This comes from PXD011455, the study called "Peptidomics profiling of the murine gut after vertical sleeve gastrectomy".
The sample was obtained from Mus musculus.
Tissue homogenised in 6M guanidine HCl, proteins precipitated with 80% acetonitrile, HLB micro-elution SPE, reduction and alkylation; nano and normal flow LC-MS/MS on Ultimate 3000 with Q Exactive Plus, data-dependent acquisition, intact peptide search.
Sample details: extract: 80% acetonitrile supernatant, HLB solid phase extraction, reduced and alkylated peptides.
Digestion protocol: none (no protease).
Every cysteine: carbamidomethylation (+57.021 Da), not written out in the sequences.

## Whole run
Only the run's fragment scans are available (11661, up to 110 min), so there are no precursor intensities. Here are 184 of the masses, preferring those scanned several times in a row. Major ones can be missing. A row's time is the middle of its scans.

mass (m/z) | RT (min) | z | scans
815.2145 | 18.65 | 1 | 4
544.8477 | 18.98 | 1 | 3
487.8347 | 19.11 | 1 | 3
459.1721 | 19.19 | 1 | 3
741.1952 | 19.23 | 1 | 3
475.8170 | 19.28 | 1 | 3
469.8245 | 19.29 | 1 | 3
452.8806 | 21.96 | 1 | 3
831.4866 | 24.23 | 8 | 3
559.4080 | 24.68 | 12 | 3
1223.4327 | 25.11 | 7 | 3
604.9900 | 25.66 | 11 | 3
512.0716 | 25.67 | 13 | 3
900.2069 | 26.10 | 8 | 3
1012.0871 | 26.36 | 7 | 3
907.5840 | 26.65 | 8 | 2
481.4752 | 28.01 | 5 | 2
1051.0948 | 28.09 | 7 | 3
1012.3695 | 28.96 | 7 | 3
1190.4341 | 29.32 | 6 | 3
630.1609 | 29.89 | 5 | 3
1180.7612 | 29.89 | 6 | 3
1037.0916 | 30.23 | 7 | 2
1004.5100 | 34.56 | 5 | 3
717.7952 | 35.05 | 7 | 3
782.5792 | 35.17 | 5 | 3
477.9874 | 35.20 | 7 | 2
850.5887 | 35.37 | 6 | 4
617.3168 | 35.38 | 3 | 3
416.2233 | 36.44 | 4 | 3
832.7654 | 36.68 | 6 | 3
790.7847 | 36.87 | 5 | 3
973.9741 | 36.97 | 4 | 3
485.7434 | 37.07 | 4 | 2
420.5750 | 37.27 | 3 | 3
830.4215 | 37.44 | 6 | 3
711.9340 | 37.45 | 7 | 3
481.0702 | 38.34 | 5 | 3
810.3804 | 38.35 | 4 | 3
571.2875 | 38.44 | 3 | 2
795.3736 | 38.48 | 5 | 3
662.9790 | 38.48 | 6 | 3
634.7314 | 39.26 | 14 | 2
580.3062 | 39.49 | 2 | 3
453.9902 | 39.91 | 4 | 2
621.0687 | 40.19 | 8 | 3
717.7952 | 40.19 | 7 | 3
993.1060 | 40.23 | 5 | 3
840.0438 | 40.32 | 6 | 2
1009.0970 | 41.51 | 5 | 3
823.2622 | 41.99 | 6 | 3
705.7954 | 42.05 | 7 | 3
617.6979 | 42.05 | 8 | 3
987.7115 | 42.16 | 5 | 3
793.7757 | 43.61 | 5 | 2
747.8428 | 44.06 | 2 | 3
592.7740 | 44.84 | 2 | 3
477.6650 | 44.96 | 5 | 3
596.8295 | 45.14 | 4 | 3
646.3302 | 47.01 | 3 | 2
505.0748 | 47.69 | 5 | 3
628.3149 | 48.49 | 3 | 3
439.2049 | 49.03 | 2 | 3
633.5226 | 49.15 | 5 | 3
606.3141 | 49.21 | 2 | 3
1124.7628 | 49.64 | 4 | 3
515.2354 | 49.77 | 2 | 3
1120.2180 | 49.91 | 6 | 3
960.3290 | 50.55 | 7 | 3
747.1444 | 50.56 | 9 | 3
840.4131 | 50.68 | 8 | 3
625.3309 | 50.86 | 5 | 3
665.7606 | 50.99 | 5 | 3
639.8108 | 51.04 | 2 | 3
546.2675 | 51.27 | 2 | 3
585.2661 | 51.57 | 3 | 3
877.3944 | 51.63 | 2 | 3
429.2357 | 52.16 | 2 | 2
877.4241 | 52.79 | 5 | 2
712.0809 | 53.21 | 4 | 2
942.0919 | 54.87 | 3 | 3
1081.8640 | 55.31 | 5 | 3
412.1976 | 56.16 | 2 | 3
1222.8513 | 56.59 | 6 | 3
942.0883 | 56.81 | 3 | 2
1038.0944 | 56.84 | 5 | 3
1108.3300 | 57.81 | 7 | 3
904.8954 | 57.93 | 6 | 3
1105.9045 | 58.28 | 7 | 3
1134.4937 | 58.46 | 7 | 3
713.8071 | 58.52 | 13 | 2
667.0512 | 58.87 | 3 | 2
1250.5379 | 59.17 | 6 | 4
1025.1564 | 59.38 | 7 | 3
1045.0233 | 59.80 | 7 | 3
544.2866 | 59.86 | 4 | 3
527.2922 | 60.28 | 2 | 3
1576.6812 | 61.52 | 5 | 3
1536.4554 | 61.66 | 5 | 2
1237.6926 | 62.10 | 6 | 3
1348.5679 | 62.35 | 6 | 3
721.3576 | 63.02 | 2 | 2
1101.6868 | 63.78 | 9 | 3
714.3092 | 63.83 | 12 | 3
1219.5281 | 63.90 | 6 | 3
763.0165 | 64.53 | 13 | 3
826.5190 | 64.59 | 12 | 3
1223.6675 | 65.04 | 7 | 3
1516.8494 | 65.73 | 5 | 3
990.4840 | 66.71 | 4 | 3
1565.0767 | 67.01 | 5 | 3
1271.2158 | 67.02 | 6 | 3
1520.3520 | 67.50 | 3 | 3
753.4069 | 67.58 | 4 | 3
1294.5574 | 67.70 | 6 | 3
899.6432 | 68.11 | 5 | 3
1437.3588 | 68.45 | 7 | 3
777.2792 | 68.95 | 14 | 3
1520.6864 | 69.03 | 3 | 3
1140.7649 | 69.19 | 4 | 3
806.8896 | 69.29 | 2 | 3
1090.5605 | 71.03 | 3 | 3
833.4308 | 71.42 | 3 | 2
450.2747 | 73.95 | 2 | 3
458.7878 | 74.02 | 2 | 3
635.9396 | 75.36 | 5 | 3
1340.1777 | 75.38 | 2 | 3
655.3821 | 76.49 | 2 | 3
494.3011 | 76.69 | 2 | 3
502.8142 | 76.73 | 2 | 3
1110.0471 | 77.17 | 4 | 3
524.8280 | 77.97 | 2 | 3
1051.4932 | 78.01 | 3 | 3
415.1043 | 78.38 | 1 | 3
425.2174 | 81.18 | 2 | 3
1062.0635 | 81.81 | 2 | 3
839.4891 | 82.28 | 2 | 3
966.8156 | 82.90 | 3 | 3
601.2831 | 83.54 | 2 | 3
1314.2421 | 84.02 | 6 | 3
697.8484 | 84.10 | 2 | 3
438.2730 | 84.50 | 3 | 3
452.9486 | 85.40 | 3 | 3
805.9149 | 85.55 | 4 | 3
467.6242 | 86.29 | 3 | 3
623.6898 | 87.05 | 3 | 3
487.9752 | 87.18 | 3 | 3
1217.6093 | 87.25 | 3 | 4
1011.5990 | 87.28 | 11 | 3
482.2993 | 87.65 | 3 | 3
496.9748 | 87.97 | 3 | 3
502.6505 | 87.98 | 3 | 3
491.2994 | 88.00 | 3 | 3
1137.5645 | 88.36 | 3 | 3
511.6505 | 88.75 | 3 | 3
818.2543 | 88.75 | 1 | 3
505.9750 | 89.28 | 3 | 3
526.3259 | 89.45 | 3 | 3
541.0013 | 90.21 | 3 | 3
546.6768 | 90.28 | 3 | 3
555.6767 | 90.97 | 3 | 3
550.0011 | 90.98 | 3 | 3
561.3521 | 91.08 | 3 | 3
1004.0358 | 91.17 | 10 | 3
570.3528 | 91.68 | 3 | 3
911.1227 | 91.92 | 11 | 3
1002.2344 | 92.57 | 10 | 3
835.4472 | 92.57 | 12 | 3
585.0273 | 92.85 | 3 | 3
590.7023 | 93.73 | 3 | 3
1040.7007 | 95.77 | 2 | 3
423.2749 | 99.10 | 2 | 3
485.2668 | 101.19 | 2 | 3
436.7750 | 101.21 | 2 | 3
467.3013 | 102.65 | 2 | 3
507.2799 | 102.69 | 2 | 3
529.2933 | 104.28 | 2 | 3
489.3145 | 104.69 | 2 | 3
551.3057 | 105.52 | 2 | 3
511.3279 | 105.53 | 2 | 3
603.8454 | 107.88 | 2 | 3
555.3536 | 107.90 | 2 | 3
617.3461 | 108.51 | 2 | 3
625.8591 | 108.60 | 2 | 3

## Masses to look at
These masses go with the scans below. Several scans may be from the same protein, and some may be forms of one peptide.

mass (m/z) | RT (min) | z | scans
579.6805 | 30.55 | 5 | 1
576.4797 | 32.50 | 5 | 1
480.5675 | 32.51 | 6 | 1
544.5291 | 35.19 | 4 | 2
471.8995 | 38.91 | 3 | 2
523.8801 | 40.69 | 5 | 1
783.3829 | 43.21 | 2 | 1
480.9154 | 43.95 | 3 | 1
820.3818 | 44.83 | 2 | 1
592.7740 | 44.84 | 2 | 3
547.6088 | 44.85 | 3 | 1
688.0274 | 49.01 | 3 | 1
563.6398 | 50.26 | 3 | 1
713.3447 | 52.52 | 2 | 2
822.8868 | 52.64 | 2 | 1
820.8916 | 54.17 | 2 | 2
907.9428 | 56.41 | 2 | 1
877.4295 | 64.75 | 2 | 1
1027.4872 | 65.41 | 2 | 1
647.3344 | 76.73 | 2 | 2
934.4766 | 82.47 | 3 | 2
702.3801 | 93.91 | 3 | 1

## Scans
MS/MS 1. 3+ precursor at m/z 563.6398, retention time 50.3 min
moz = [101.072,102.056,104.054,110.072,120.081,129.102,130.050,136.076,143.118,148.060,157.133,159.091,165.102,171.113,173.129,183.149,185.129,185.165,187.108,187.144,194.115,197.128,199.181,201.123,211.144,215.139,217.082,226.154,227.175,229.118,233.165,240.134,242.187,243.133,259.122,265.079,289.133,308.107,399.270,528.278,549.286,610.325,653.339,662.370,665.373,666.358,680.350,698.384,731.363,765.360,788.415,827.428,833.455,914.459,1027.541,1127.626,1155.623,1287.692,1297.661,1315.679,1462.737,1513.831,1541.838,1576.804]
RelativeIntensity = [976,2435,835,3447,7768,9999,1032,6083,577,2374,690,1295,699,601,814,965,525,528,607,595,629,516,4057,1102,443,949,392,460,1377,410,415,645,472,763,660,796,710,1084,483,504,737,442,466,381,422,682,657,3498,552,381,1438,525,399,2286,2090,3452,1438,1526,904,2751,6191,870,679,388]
Assignments: 148.060 [y1 +E], 698.384 [y6], 827.428 [y7 +E], 914.459 [y8 +S], 1027.541 [y9 +L], 1315.679 [y11 +CK], 1462.737 [y12 +F], 788.415 [y13 2+ +L], 227.175 [b2 +LL], 662.370 [b5 +FCK], 666.358 [b11 2+], 1541.838 [b13 +PL], 130.050 [y1-H2O], 243.133 [y2-H2O], 1297.661 [y11-H2O], 199.181 [a2], 173.129 [internal-LS-CO], 183.149 [internal-PL-CO], 201.123 [internal-LS], 211.144 [internal-PL], 217.082 [internal-SE], 242.187 [internal-KL], 289.133 [internal-CK], 308.107 [internal-FC], 549.286 [internal-LFCK], 102.056 [imm. E], 120.081 [imm. F]
Sequences that fit:
- LLFCKLSEPRSPLE | 0.99

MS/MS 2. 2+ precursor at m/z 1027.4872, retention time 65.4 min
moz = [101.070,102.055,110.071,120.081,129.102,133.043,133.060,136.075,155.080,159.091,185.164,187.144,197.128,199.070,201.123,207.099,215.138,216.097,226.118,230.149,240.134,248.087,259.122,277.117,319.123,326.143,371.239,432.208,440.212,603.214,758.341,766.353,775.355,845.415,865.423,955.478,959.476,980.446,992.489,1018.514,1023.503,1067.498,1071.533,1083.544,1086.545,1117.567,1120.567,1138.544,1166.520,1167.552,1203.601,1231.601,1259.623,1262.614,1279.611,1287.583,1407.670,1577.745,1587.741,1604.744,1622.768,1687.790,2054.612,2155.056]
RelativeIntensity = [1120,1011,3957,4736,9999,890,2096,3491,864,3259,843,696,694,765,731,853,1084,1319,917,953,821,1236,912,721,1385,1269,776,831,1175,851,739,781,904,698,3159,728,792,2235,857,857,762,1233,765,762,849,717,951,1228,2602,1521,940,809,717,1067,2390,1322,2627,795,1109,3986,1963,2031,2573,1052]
Assignments: 133.060 [y1 +N], 248.087 [y2 +D], 319.123 [y3 +A], 432.208 [y4 +I], 775.355 [y7 +QNT], 230.149 [b2 +TK], 766.353 [b6], 865.423 [b7 +V], 980.446 [b8 +D], 1166.520 [b9 +W], 1279.611 [b10 +I], 1407.670 [b11 +Q], 1622.768 [b13 +NT], 1604.744 [b13-H2O], 101.070 [imm. Q], 133.043 [imm. C(cam)], 136.075 [imm. Y], 159.091 [imm. W]
Sequences that fit:
- TKVCNYVDWIQNTIADN | 0.99

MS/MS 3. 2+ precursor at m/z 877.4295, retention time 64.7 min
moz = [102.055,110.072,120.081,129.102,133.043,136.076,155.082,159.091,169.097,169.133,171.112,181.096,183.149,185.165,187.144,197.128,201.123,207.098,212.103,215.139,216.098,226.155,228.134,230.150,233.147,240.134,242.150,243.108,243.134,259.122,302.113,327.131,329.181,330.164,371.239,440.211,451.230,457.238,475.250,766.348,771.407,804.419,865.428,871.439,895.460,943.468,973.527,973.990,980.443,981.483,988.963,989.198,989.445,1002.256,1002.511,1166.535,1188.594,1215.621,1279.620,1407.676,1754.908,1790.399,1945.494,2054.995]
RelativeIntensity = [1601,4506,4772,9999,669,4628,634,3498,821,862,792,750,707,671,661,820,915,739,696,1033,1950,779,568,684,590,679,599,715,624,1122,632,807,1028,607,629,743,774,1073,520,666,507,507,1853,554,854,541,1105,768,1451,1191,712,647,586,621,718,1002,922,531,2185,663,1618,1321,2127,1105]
Relative to scan 2, this peptide measures about 300.12 Da lighter. The peaks in common include that scan's b2, b6, b7, b8, b9, b10 and b11. Shifted by that mass: scan 2's y7 to 475.250 (y4 here).
Assignments: 233.147 [y2 +TI], 475.250 [y4 +QN], 230.150 [b2 +TK], 766.348 [b6], 865.428 [b7 +V], 980.443 [b8 +D], 1166.535 [b9 +W], 1279.620 [b10 +I], 1407.676 [b11 +Q], 215.139 [y2-H2O], 329.181 [y3-H2O], 330.164 [y3-NH3], 457.238 [y4-H2O], 871.439 [y7-H2O], 133.043 [imm. C(cam)], 136.076 [imm. Y], 159.091 [imm. W]
Sequences that fit:
- TKVCNYVDWIQNTI | 0.99

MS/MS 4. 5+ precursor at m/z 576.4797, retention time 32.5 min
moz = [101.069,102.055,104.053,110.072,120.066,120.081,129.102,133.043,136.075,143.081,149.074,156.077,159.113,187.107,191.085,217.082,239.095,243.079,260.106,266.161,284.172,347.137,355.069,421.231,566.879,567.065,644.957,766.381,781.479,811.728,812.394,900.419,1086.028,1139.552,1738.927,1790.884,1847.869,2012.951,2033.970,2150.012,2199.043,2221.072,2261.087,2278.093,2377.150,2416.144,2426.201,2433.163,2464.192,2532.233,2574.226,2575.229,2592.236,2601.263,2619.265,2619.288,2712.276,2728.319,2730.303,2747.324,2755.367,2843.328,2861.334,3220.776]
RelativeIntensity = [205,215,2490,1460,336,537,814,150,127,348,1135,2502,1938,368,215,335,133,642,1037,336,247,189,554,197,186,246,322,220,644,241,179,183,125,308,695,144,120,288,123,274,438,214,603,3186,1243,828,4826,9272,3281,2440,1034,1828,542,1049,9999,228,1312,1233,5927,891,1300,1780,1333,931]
Assignments: 156.077 [y1 +H], 284.172 [y2 +K], 421.231 [y3 +H], 900.419 [y7], 2433.163 [y20], 811.728 [y20 3+], 2532.233 [y21 +V], 2619.265 [y22 +S], 2747.324 [y23 +Q], 260.106 [b2 +MQ], 347.137 [b3 +S], 266.161 [y2-H2O], 2416.144 [y20-NH3], 2601.263 [y22-H2O], 2730.303 [y23-NH3], 243.079 [b2-NH3], 159.113 [internal-SV-CO], 187.107 [internal-SV], 102.055 [imm. E], 104.053 [imm. M], 110.072 [imm. H], 120.081 [imm. F], 133.043 [imm. C(cam)]
Sequences that fit:
- MQSVGNMRKCSTSRLLEACTFHKH | 0.90

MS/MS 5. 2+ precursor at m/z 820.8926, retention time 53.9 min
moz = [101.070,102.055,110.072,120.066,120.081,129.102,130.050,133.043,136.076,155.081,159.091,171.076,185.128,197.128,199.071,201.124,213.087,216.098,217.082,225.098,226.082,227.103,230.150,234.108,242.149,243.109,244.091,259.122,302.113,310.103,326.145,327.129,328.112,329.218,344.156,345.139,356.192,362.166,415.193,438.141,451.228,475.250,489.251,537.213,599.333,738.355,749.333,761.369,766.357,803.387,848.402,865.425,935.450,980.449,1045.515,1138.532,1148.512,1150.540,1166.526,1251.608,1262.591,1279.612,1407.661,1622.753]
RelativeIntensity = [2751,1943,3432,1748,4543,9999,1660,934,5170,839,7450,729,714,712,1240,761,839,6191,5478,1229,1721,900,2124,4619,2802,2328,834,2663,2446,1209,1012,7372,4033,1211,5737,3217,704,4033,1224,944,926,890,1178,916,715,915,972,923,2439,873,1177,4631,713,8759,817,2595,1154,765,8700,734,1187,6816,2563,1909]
Compared with scan 3, this peptide measures about 113.07 Da lighter. Recurring here: that scan's b2, b6, b7, b8, b9, b10 and b11. Moved by the same mass: that scan's y4 to 362.166 (y3 here).
Assignments: 120.066 [y1 +T], 234.108 [y2 +N], 362.166 [y3 +Q], 475.250 [y4 +I], 230.150 [b2 +TK], 329.218 [b3 +V], 489.251 [b4 +C], 766.357 [b6 +NY], 865.425 [b7 +V], 980.449 [b8 +D], 1166.526 [b9 +W], 1279.612 [b10 +I], 1407.661 [b11 +Q], 102.055 [y1-H2O], 216.098 [y2-H2O], 217.082 [y2-NH3], 344.156 [y3-H2O], 345.139 [y3-NH3], 749.333 [b6-NH3], 848.402 [b7-NH3], 1148.512 [b9-H2O], 1262.591 [b10-NH3], 738.355 [a6], 1138.532 [a9], 242.149 [internal-IQ], 243.109 [internal-QN], 302.113 [internal-DW], 356.192 [internal-IQN], 438.141 [internal-CNY], 537.213 [internal-VCNY], 101.070 [imm. Q], 133.043 [imm. C(cam)], 136.076 [imm. Y], 159.091 [imm. W]
Sequences that fit:
- TKVCNYVDWIQNT | 0.99

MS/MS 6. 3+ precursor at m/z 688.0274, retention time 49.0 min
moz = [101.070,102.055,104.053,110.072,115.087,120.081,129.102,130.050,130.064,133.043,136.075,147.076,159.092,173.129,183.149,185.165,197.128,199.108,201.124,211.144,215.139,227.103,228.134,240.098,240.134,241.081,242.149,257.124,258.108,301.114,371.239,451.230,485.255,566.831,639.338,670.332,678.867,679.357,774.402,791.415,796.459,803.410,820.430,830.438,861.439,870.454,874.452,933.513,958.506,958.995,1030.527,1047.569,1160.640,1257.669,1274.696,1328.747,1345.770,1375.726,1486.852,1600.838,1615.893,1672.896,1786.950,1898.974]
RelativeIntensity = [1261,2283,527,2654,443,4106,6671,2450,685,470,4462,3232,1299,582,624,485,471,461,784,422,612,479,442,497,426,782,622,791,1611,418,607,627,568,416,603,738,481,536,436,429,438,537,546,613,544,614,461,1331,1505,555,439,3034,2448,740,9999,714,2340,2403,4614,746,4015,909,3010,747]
Assignments: 147.076 [y1 +Q], 861.439 [y15 2+], 242.149 [b2 +IQ], 796.459 [b7], 933.513 [b8 +H], 1047.569 [b9 +N], 1160.640 [b10 +I], 1274.696 [b11 +N], 1486.852 [b13 +VL], 1615.893 [b14 +E], 1672.896 [b15 +G], 1786.950 [b16 +N], 958.506 [b17 2+ +E], 130.050 [y1-NH3], 258.108 [y2-H2O], 1030.527 [b9-NH3], 1257.669 [b11-NH3], 678.867 [b12-NH3 2+], 1898.974 [b17-NH3], 228.134 [internal-QV], 301.114 [internal-EGN], 101.070 [imm. Q], 102.055 [imm. E], 110.072 [imm. H]
Sequences that fit:
- IQVRLGEHNINVLEGNEQ | 0.99

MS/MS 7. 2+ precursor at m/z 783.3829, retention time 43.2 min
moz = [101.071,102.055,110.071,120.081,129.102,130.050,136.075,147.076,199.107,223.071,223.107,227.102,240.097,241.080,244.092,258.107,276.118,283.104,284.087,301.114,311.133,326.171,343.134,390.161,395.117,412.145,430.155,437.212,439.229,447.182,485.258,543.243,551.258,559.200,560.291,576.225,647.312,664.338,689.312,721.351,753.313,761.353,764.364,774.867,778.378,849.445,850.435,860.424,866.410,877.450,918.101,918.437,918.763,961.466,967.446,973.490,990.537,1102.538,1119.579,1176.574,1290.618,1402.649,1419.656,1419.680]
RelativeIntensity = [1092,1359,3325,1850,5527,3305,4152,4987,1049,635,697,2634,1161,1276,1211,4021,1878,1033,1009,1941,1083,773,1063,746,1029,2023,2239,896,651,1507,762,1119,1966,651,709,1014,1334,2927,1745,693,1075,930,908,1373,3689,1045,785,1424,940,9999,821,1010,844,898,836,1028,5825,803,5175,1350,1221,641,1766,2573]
Compared with scan 6, the neutral mass is about 496.31 Da lighter. The peaks in common include that scan's y1. Moved by the same mass: scan 6's b8 to 437.212 (b4 here), b9 to 551.258 (b5 here), b10 to 664.338 (b6 here), b11 to 778.378 (b7 here), b13 to 990.537 (b9 here).
Assignments: 147.076 [y1 +Q], 276.118 [y2 +E], 390.161 [y3 +N], 447.182 [y4 +G], 576.225 [y5 +E], 689.312 [y6 +L], 437.212 [b4], 551.258 [b5 +N], 664.338 [b6 +I], 778.378 [b7 +N], 877.450 [b8 +V], 439.229 [b8 2+], 990.537 [b9 +L], 1119.579 [b10 +E], 560.291 [b10 2+], 1419.680 [b13 +GNE], 130.050 [y1-NH3], 258.107 [y2-H2O], 430.155 [y4-NH3], 559.200 [y5-NH3], 647.312 [b6-NH3], 761.353 [b7-NH3], 860.424 [b8-NH3], 1402.649 [b13-NH3], 774.867 [p-NH3 2+], 244.092 [internal-NE], 283.104 [internal-EGN-H2O], 301.114 [internal-EGN], 101.071 [imm. Q], 102.055 [imm. E], 110.071 [imm. H]
Sequences that fit:
- LGEHNINVLEGNEQ | 0.99

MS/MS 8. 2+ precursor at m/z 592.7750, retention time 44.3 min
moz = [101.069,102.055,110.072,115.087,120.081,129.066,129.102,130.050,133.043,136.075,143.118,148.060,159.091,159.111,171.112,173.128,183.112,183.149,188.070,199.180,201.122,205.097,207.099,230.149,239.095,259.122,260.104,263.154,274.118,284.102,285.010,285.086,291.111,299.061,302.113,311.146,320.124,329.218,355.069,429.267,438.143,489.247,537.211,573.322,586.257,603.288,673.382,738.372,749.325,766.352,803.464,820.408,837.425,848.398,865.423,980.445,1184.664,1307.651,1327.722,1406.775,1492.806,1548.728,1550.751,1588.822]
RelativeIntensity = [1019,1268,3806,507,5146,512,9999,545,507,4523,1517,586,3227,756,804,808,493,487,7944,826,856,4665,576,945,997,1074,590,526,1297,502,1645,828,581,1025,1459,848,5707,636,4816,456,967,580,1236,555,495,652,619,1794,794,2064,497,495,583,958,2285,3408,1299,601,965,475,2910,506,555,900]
Compared with scan 5, the neutral mass is about 456.24 Da lighter. Recurring here: that scan's b2, b3, b4, b6, b7 and b8.
Assignments: 205.097 [y1 +W], 320.124 [y2 +D], 230.149 [b2 +TK], 329.218 [b3 +V], 489.247 [b4 +C], 603.288 [b5 +N], 766.352 [b6 +Y], 865.423 [b7 +V], 980.445 [b8 +D], 302.113 [y2-H2O], 749.325 [b6-NH3], 848.398 [b7-NH3], 837.425 [a7], 438.143 [internal-CNY], 537.211 [internal-VCNY], 133.043 [imm. C(cam)], 136.075 [imm. Y], 159.091 [imm. W]
Sequences that fit:
- TKVCNYVDW | 0.98

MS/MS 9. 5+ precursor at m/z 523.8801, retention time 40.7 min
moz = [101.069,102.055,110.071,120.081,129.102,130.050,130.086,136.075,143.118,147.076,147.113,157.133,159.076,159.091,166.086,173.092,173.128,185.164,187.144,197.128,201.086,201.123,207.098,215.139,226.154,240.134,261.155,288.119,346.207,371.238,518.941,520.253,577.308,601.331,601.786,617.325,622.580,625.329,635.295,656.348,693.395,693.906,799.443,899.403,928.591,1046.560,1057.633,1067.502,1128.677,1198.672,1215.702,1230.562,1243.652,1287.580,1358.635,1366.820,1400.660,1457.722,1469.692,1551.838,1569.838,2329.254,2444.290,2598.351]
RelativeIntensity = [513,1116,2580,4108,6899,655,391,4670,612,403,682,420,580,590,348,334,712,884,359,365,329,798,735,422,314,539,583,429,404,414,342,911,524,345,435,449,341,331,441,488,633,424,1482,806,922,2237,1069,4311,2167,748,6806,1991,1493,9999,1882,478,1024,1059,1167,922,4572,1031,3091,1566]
Assignments: 147.113 [y1 +K], 346.207 [y3 +AQ], 928.591 [y8], 1057.633 [y9 +E], 1128.677 [y10 +A], 1215.702 [y11 +S], 1243.652 [y23 2+], 130.050 [b1 +(+42.01)-S], 288.119 [b3 +SA], 899.403 [b8], 1067.502 [b10 +PA], 1230.562 [b11 +Y], 1287.580 [b12 +G], 1400.660 [b13 +L], 520.253 [b15 3+ +SA], 129.102 [y1-H2O], 130.086 [y1-NH3], 1198.672 [y11-NH3], 635.295 [b12-H2O 2+], 1469.692 [b14-H2O], 102.055 [a1], 159.076 [internal-SA], 173.092 [internal-AE-CO], 173.128 [internal-LS-CO], 201.086 [internal-AE], 201.123 [internal-LS], 371.238 [internal-KNK], 101.069 [imm. Q], 110.071 [imm. H], 120.081 [imm. F], 136.075 [imm. Y]
Sequences that fit:
- (+42.01)-SSAHFNRGPAYGLSAEVKNKLAQK | 0.98

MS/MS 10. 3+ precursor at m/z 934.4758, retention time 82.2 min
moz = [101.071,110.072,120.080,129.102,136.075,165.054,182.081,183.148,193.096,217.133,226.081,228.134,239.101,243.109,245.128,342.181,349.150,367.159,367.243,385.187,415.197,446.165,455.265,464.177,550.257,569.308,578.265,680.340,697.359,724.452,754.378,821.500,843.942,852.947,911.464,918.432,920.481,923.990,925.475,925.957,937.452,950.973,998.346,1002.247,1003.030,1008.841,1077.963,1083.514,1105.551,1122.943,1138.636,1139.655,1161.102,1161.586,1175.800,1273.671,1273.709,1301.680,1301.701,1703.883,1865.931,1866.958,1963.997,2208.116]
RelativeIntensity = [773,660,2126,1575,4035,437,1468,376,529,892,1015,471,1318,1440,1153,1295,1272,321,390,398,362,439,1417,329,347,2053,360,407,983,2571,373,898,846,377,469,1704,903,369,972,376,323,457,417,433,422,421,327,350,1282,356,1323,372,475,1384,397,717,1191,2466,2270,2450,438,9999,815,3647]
Assignments: 182.081 [y1 +Y], 239.101 [y2 +G], 367.159 [y3 +Q], 367.243 [b3 +PLR], 724.452 [b6 +IPF], 821.500 [b7 +P], 1138.636 [b10 +PYG], 1301.701 [b11 +Y], 1703.883 [b15], 1866.958 [b16 +Y], 1963.997 [b17 +P], 2208.116 [b19 +PF], 1161.102 [b20 2+ +L], 349.150 [y3-H2O], 464.177 [y4-NH3], 918.432 [y8-NH3], 183.148 [a2], 1273.709 [a11], 217.133 [internal-PF-CO], 228.134 [internal-LN], 243.109 [internal-NQ], 245.128 [internal-PF], 342.181 [internal-PFP], 415.197 [internal-PPYG], 455.265 [internal-IPFP], 569.308 [internal-PPFLN], 697.359 [internal-PPFLNQ], 101.071 [imm. Q], 120.080 [imm. F], 136.075 [imm. Y]
Sequences that fit:
- PLRIPFPPYGYPFGTYPPFLNQGY | 0.99

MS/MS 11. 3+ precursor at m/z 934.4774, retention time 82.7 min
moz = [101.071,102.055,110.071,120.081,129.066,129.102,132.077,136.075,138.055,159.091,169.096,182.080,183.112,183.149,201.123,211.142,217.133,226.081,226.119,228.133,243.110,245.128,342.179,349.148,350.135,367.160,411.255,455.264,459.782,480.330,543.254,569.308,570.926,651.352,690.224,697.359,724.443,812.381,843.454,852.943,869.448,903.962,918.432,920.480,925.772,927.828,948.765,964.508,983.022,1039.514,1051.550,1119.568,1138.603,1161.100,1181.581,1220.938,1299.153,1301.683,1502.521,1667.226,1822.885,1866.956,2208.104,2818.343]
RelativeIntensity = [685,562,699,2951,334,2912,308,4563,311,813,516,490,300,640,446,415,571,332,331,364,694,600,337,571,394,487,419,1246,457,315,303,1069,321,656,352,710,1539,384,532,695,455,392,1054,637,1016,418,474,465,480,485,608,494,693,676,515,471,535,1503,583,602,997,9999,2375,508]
The same precursor as scan 10. The peaks in common include that scan's b6, b11, b16, b19, b20 2+, y1 and y3.
Assignments: 182.080 [y1 +Y], 367.160 [y3 +QG], 211.142 [b2 +PL], 480.330 [b4 +RI], 724.443 [b6 +PF], 411.255 [b7 2+ +P], 459.782 [b8 2+ +P], 1301.683 [b11 +YGY], 651.352 [b11 2+], 1866.956 [b16], 2208.104 [b19 +PPF], 1161.100 [b20 2+ +L], 349.148 [y3-H2O], 350.135 [y3-NH3], 918.432 [y8-NH3], 1181.581 [y10-H2O], 843.454 [b15-H2O 2+], 183.149 [a2], 217.133 [internal-PF-CO], 228.133 [internal-LN], 243.110 [internal-NQ], 245.128 [internal-PF], 342.179 [internal-PFP], 455.264 [internal-IPFP], 569.308 [internal-PPFLN], 697.359 [internal-PPFLNQ], 101.071 [imm. Q], 120.081 [imm. F], 136.075 [imm. Y]
Sequences that fit:
- PLRIPFPPYGYPFGTYPPFLNQGY | 0.90

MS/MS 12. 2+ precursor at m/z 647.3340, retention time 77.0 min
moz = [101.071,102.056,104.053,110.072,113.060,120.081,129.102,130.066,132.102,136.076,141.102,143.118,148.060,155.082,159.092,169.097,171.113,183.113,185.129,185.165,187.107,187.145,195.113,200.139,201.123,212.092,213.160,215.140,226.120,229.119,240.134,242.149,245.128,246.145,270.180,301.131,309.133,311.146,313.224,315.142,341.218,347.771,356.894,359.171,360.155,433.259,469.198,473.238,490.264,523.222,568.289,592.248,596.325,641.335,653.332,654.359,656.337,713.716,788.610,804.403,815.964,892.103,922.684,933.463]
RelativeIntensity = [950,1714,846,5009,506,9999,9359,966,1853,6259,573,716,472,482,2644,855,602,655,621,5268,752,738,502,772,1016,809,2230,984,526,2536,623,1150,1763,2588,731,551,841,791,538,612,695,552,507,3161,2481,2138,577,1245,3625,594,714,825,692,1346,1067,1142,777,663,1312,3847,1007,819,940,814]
Assignments: 132.102 [y1 +L], 246.145 [y2 +N], 490.264 [y4 +PF], 653.332 [y5 +Y], 213.160 [b2 +VI], 270.180 [b3 +G], 341.218 [b4 +A], 641.335 [b6 +WN], 804.403 [b7 +Y], 229.119 [y2-NH3], 473.238 [y4-NH3], 185.165 [a2], 313.224 [a4], 143.118 [internal-IG-CO], 171.113 [internal-IG], 242.149 [internal-IGA], 245.128 [internal-PF], 301.131 [internal-WN], 315.142 [internal-GAW], 359.171 [internal-PFN], 120.081 [imm. F], 136.076 [imm. Y], 159.092 [imm. W]
Sequences that fit:
- VIGAWNYPFNL | 0.98

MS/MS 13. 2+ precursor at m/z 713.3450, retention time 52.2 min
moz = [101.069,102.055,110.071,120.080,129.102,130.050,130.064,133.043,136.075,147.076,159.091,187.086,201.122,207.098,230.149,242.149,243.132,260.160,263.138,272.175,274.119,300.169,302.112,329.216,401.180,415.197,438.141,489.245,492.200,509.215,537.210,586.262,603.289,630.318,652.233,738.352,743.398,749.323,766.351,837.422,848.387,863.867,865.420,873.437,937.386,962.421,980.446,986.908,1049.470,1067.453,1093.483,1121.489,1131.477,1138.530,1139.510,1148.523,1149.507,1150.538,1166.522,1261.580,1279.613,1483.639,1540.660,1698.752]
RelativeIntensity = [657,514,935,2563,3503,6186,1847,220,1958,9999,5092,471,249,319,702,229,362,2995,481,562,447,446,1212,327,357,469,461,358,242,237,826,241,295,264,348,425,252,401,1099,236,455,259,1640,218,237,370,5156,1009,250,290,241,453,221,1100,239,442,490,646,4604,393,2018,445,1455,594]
Relative to scan 5, this peptide measures about 215.10 Da lighter. The peaks in common include that scan's b2, b3, b4, b6, b7, b8, b9 and b10. Moved by the same mass: scan 5's y3 to 147.076 (y1 here), y4 to 260.160 (y2 here).
Assignments: 147.076 [y1 +Q], 260.160 [y2 +I], 230.149 [b2 +TK], 329.216 [b3 +V], 489.245 [b4 +C], 603.289 [b5 +N], 766.351 [b6 +Y], 865.420 [b7 +V], 980.446 [b8 +D], 1166.522 [b9 +W], 1279.613 [b10 +I], 130.050 [y1-NH3], 242.149 [y2-H2O], 243.132 [y2-NH3], 586.262 [b5-NH3], 749.323 [b6-NH3], 848.387 [b7-NH3], 1148.523 [b9-H2O], 1149.507 [b9-NH3], 738.352 [a6], 837.422 [a7], 1138.530 [a9], 263.138 [internal-YV], 272.175 [internal-WI-CO], 274.119 [internal-DW-CO], 300.169 [internal-WI], 302.112 [internal-DW], 401.180 [internal-VDW], 415.197 [internal-DWI], 438.141 [internal-CNY], 537.210 [internal-VCNY], 133.043 [imm. C(cam)], 136.075 [imm. Y], 159.091 [imm. W]
Sequences that fit:
- TKVCNYVDWIQ | 0.99

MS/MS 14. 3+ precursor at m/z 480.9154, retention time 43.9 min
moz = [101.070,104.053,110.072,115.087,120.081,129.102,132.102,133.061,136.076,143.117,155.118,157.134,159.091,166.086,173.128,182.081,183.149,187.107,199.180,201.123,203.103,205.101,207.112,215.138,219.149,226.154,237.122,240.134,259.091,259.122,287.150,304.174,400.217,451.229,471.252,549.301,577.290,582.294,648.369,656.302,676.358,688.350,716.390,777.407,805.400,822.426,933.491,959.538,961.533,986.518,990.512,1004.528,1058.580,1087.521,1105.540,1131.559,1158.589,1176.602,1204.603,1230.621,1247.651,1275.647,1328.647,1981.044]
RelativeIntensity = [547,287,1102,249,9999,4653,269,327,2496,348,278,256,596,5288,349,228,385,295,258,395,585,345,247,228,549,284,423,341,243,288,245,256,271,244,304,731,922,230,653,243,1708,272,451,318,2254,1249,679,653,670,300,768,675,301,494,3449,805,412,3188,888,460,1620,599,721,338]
Assignments: 166.086 [y1 +F], 237.122 [y2 +A], 304.174 [b2 +FR], 577.290 [b4 +CL], 676.358 [b5 +V], 805.400 [b6 +E], 933.491 [b7 +K], 990.512 [b8 +G], 1105.540 [b9 +D], 1204.603 [b10 +V], 1275.647 [b11 +A], 287.150 [b2-NH3], 1087.521 [b9-H2O], 777.407 [a6], 1247.651 [a11], 400.217 [internal-KGDV], 120.081 [imm. F]
Sequences that fit:
- FRCLVEKGDVAF | 0.99

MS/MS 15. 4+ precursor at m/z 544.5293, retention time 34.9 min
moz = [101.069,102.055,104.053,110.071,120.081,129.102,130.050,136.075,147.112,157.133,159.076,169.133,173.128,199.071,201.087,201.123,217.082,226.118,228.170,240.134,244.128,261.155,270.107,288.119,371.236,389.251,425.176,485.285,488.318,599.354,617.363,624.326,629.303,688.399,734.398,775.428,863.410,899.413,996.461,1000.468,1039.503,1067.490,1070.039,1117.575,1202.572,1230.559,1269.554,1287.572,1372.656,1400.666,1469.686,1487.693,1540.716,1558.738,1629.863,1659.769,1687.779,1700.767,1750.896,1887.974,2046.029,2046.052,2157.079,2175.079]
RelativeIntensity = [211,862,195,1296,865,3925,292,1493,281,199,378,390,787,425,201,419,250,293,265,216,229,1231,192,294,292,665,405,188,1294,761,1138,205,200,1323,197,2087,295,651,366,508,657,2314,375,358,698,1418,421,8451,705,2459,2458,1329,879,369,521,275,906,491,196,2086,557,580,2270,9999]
Compared with scan 9, the neutral mass is about 440.28 Da lighter. The peaks in common include scan 9's b1, b3, b8, b10, b11, b12, b13 and y1. Shifted by that mass: scan 9's y8 to 488.318 (y4 here), y9 to 617.363 (y5 here), y10 to 688.399 (y6 here), y11 to 775.428 (y7 here).
Assignments: 147.112 [y1 +K], 261.155 [y2 +N], 389.251 [y3 +K], 488.318 [y4 +V], 617.363 [y5 +E], 688.399 [y6 +A], 775.428 [y7 +S], 1887.974 [y17], 2046.052 [y19 +SA], 130.050 [b1 +(+42.01)-S], 217.082 [b2 +S], 288.119 [b3 +A], 425.176 [b4 +H], 899.413 [b8], 996.461 [b9 +P], 1067.490 [b10 +A], 1230.559 [b11 +Y], 1287.572 [b12 +G], 1400.666 [b13 +L], 1487.693 [b14 +S], 1558.738 [b15 +A], 1687.779 [b16 +E], 129.102 [y1-H2O], 244.128 [y2-NH3], 371.236 [y3-H2O], 599.354 [y5-H2O], 199.071 [b2-H2O], 270.107 [b3-H2O], 1469.686 [b14-H2O], 1540.716 [b15-H2O], 102.055 [a1], 1039.503 [a10], 1202.572 [a11], 2175.079 [p], 159.076 [internal-SA], 173.128 [internal-LS-CO], 201.087 [internal-AE], 201.123 [internal-LS], 226.118 [internal-GPA], 228.170 [internal-VK], 110.071 [imm. H], 120.081 [imm. F], 136.075 [imm. Y]
Sequences that fit:
- (+42.01)-SSAHFNRGPAYGLSAEVKNK | 0.99

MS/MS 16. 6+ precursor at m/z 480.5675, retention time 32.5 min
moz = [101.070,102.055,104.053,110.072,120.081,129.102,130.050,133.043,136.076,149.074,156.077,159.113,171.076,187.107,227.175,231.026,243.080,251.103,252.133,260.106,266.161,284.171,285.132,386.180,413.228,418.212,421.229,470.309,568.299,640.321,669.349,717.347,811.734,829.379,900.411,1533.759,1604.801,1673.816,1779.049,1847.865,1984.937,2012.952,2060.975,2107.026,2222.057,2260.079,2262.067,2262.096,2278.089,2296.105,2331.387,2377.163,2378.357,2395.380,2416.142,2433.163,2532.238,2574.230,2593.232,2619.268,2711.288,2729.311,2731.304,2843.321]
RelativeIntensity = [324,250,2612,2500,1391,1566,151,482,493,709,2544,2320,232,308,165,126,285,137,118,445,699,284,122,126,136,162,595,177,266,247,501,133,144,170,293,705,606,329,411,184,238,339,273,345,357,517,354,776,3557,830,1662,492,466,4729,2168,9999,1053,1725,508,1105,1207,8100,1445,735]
The same neutral mass as scan 4, at another charge and at about the same time. The peaks in common include that scan's y1, y2, y3, y7, y20, y20 3+, y21 and y22.
Assignments: 156.077 [y1 +H], 284.171 [y2 +K], 421.229 [y3 +H], 568.299 [y4 +F], 669.349 [y5 +T], 829.379 [y6 +C], 900.411 [y7 +A], 2262.096 [y18], 2433.163 [y20 +GN], 811.734 [y20 3+], 2532.238 [y21 +V], 2619.268 [y22 +S], 260.106 [b2 +MQ], 266.161 [y2-H2O], 2416.142 [y20-NH3], 2729.311 [y23-H2O], 243.080 [b2-NH3], 159.113 [internal-SV-CO], 187.107 [internal-SV], 227.175 [internal-LL], 386.180 [internal-TFH], 413.228 [internal-FHK], 470.309 [internal-SRLL], 101.070 [imm. Q], 102.055 [imm. E], 104.053 [imm. M], 110.072 [imm. H], 120.081 [imm. F], 133.043 [imm. C(cam)]
Sequences that fit:
- MQSVGNMRKCSTSRLLEACTFHKH | 0.90

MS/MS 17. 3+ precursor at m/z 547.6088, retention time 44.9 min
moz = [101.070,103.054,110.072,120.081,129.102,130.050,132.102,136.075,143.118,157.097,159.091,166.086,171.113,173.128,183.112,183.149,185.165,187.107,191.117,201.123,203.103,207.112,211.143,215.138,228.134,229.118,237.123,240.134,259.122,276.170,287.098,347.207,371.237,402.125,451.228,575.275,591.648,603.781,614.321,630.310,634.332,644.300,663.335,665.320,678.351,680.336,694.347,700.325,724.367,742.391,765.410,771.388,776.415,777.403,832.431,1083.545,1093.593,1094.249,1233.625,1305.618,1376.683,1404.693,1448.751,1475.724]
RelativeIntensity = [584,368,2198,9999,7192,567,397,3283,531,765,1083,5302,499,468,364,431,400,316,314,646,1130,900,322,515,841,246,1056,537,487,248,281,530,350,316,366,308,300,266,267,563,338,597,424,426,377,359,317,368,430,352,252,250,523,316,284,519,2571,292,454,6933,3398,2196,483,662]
Assignments: 166.086 [y1 +F], 237.123 [y2 +A], 771.388 [y15 2+], 157.097 [b2 +VG], 228.134 [b3 +A], 663.335 [b6 +FKC], 776.415 [b7 +L], 1305.618 [b13], 1404.693 [b14 +V], 1475.724 [b15 +A], 644.300 [b13-H2O 2+], 694.347 [b14-NH3 2+], 129.102 [a2], 143.118 [internal-VA-CO], 171.113 [internal-VA], 276.170 [internal-FK], 287.098 [internal-DGGG], 347.207 [internal-AFK], 120.081 [imm. F]
Sequences that fit:
- VGAFKCLKDGGGDVAF | 0.99

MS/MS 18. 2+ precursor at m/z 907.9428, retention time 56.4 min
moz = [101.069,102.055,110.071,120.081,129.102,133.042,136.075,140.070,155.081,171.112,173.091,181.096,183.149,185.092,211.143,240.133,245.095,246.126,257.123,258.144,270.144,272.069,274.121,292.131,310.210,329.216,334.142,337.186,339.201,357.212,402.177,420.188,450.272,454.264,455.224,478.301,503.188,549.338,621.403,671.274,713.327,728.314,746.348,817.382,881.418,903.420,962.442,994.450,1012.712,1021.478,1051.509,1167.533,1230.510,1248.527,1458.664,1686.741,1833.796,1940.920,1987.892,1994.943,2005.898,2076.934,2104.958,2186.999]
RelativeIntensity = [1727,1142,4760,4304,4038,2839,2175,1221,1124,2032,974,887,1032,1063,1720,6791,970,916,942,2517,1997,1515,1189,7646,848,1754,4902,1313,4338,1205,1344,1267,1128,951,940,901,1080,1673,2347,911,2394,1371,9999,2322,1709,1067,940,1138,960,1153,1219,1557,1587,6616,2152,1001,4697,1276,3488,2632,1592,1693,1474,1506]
Assignments: 292.131 [y2 +CL], 420.188 [y3 +Q], 746.348 [y7], 817.382 [y8 +A], 1248.527 [y12], 1458.664 [y14 +PL], 171.112 [b2 +VA], 258.144 [b3 +S], 357.212 [b4 +V], 454.264 [b5 +P], 274.121 [y2-H2O], 402.177 [y3-H2O], 1230.510 [y12-H2O], 240.133 [b3-H2O], 339.201 [b4-H2O], 549.338 [b6-H2O], 329.216 [a4], 310.210 [internal-VPL], 455.224 [internal-PAGTQ], 503.188 [internal-PSSCA], 101.069 [imm. Q], 133.042 [imm. C(cam)]
Sequences that fit:
- VASVPLPSSCAPAGTQCL | 0.99

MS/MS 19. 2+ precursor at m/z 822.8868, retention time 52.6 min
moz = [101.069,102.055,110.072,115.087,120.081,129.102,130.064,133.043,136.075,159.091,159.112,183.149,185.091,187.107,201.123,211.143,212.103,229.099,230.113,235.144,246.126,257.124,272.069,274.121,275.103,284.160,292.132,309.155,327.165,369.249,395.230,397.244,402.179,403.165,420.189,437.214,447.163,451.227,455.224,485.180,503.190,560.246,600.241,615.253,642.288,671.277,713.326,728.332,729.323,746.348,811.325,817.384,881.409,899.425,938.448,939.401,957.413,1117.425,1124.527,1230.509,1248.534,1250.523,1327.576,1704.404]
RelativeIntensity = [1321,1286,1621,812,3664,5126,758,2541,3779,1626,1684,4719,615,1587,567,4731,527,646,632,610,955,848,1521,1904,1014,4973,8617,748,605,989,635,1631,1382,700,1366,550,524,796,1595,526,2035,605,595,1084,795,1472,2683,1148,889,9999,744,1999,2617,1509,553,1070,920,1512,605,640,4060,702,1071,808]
Compared with scan 18, this peptide measures about 170.11 Da lighter. The peaks in common include scan 18's y2, y3, y7, y8 and y12. Shifted by that mass: that scan's b5 to 284.160 (b3 here).
Assignments: 292.132 [y2 +CL], 420.189 [y3 +Q], 746.348 [y7], 817.384 [y8 +A], 1248.534 [y12], 187.107 [b2 +SV], 284.160 [b3 +P], 397.244 [b4 +L], 899.425 [b9], 1124.527 [b12 +PAG], 274.121 [y2-H2O], 402.179 [y3-H2O], 403.165 [y3-NH3], 560.246 [y5-H2O], 728.332 [y7-H2O], 729.323 [y7-NH3], 1230.509 [y12-H2O], 881.409 [b9-H2O], 159.112 [a2], 369.249 [a4], 183.149 [internal-PL-CO], 185.091 [internal-PS], 211.143 [internal-PL], 212.103 [internal-TQ-H2O], 230.113 [internal-TQ], 327.165 [internal-PAGT], 395.230 [internal-PLPS], 447.163 [internal-GTQC], 455.224 [internal-PAGTQ], 503.190 [internal-PSSCA], 600.241 [internal-PSSCAP], 615.253 [internal-PAGTQC], 642.288 [internal-PLPSSC], 101.069 [imm. Q], 133.043 [imm. C(cam)]
Sequences that fit:
- SVPLPSSCAPAGTQCL | 0.99

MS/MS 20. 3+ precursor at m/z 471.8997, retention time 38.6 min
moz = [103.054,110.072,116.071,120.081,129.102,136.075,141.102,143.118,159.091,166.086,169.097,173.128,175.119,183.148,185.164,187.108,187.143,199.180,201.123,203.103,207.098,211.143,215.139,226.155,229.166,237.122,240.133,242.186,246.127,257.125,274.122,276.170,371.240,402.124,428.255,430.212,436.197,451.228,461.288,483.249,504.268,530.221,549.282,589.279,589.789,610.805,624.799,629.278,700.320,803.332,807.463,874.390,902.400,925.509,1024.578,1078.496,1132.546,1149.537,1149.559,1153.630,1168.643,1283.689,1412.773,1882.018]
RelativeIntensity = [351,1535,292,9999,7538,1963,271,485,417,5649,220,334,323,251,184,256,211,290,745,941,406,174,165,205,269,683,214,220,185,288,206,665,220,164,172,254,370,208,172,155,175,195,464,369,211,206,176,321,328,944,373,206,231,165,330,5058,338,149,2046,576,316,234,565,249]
Against scan 17, this peptide measures about 227.13 Da lighter. The peaks in common include that scan's y1 and y2. Shifted by that mass: that scan's b6 to 436.197 (b3 here), b7 to 549.282 (b4 here), b13 to 1078.496 (b10 here).
Assignments: 166.086 [y1 +F], 237.122 [y2 +A], 276.170 [b2 +FK], 436.197 [b3 +C], 549.282 [b4 +L], 1078.496 [b10], 589.279 [b11 2+ +V], 624.799 [b12 2+ +A], 242.186 [internal-LK], 246.127 [internal-CL-CO], 274.122 [internal-CL], 120.081 [imm. F]
Sequences that fit:
- FKCLKDGGGDVAF | 0.95

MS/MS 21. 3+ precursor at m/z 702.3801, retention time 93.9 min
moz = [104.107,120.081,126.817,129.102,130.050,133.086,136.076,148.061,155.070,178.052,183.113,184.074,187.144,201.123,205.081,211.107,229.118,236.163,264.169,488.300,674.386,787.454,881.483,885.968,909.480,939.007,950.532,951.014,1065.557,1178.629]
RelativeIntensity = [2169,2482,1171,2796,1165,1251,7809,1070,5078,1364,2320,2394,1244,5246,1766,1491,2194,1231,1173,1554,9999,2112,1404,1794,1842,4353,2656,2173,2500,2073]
Assignments: 148.061 [y1 +E], 205.081 [y2 +G], 674.386 [y6], 787.454 [y7 +I], 950.532 [y8 +Y], 1065.557 [y9 +D], 1178.629 [y10 +L], 881.483 [y15 2+], 939.007 [y16 2+ +D], 229.118 [b2 +EV], 951.014 [b16 2+], 130.050 [y1-H2O], 211.107 [b2-H2O], 909.480 [b8-H2O], 885.968 [b15-NH3 2+], 201.123 [a2], 136.076 [imm. Y]
Sequences that fit:
- EVDNIRSILDYISRLLGE | 0.99

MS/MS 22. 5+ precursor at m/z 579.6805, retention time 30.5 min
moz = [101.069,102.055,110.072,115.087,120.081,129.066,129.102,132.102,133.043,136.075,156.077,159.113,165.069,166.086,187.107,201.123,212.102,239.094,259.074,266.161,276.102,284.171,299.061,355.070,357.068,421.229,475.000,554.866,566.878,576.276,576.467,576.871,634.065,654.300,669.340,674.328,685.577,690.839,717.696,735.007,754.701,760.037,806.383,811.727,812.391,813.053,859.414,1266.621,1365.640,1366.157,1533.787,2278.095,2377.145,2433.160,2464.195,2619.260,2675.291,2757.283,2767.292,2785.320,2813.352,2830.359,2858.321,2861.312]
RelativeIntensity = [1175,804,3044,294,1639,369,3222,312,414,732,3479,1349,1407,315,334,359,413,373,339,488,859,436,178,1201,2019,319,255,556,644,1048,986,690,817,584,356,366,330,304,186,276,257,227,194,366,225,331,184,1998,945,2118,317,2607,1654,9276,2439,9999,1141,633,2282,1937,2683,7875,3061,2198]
Relative to scan 4, this peptide measures about 16.00 Da heavier. The peaks in common include that scan's y1, y2, y3, y20, y20 3+ and y22. Shifted by that mass: that scan's b2 to 276.102.
Assignments: 156.077 [y1 +H], 284.171 [y2 +K], 421.229 [y3 +H], 669.340 [y5 +TF], 754.701 [y18 3+], 2433.160 [y20 +GN], 811.727 [y20 3+], 1266.621 [y21 2+ +V], 2619.260 [y22 +S], 276.102 [b2 +M(+15.99)Q], 266.161 [y2-H2O], 1365.640 [y23-NH3 2+], 212.102 [b2-CH4SO], 259.074 [b2-NH3], 2675.291 [b23-CH4SO], 566.878 [p-CH4SO 5+], 576.276 [p-NH3 5+], 101.069 [imm. Q], 102.055 [imm. E], 110.072 [imm. H], 120.081 [imm. F], 133.043 [imm. C(cam)]
Sequences that fit:
- M(+15.99)QSVGNMRKCSTSRLLEACTFHKH | 0.90

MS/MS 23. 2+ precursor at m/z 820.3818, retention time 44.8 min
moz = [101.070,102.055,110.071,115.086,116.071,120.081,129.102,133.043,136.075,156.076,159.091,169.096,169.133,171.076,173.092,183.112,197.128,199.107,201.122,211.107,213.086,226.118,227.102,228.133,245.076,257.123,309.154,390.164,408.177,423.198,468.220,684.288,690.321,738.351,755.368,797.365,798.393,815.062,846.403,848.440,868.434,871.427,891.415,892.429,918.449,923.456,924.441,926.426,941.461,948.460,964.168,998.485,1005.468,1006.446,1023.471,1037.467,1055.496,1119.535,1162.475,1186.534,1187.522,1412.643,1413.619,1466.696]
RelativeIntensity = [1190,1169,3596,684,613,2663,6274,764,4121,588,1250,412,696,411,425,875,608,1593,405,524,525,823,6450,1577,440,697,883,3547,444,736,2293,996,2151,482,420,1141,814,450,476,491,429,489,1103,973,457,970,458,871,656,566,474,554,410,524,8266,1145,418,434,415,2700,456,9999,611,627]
Assignments: 468.220 [y4], 684.288 [y6 +SE], 797.365 [y7 +L], 926.426 [y8 +E], 1023.471 [y9 +P], 1186.534 [y10 +Y], 1412.643 [y12 +PE], 228.133 [b2 +LN], 1005.468 [y9-H2O], 1006.446 [y9-NH3], 211.107 [b2-NH3], 183.112 [internal-LS-H2O], 199.107 [internal-PT], 201.122 [internal-LS], 227.102 [internal-PE], 390.164 [internal-PEY], 102.055 [imm. E], 110.071 [imm. H], 136.075 [imm. Y]
Sequences that fit:
- LNPEYPELSEPTHN | 0.99

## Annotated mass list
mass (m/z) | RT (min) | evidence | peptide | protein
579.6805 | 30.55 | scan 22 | M(+15.99)QSVGNMRKCSTSRLLEACTFHKH | Tf
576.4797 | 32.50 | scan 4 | MQSVGNMRKCSTSRLLEACTFHKH | Tf
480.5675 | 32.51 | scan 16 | MQSVGNMRKCSTSRLLEACTFHKH | Tf
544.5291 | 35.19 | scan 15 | (+42.01)-SSAHFNRGPAYGLSAEVKNK | Cnn1
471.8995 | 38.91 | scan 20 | FKCLKDGGGDVAF | Tf
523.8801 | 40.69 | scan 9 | (+42.01)-SSAHFNRGPAYGLSAEVKNKLAQK | Cnn1
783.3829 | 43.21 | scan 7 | LGEHNINVLEGNEQ | Prss2 (or a close relative)
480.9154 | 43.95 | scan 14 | FRCLVEKGDVAF | Tf
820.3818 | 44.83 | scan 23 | LNPEYPELSEPTHN | Cnn1
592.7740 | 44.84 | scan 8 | TKVCNYVDW | Prss2 (or a close relative)
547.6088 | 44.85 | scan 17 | VGAFKCLKDGGGDVAF | Tf
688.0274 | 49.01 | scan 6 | IQVRLGEHNINVLEGNEQ | Prss2 (or a close relative)
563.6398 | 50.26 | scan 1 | LLFCKLSEPRSPLE | Tf
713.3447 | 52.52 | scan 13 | TKVCNYVDWIQ | Prss2 (or a close relative)
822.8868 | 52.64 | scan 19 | SVPLPSSCAPAGTQCL | Prss2
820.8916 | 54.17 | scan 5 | TKVCNYVDWIQNT | Prss2 (or a close relative)
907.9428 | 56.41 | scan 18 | VASVPLPSSCAPAGTQCL | Prss2
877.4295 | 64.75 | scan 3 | TKVCNYVDWIQNTI | Prss2 (or a close relative)
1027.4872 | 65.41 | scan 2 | TKVCNYVDWIQNTIADN | Prss2
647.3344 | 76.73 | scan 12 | VIGAWNYPFNL | Aldh3a1
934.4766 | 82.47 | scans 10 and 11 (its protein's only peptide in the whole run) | PLRIPFPPYGYPFGTYPPFLNQGY | Fdcsp (rests on one peptide)
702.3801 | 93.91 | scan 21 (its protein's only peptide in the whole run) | EVDNIRSILDYISRLLGE | ABPBG15_bg17 (A0A089N3E7) (rests on one peptide)

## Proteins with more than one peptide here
- Scans 1, 4, 14, 16, 17, 20 and 22: 5 peptides of Serotransferrin (Tf, Q921I1). These scans cover residues 153-166, 208-223, 541-552 and 674-697 of its 697 residues.
- Scans 2, 3, 5, 6, 7, 8, 13, 18 and 19: 9 peptides of Anionic trypsin-2 (Prss2, P07146). These scans cover residues 69-86, 123-140 and 230-246 of its 246 residues. 6 of the peptides could also come from a close relative.
- Scans 9, 15 and 23: 3 peptides of Calponin-1 (Cnn1, Q08091). These scans cover residues 2-25 and 274-287 of its 297 residues.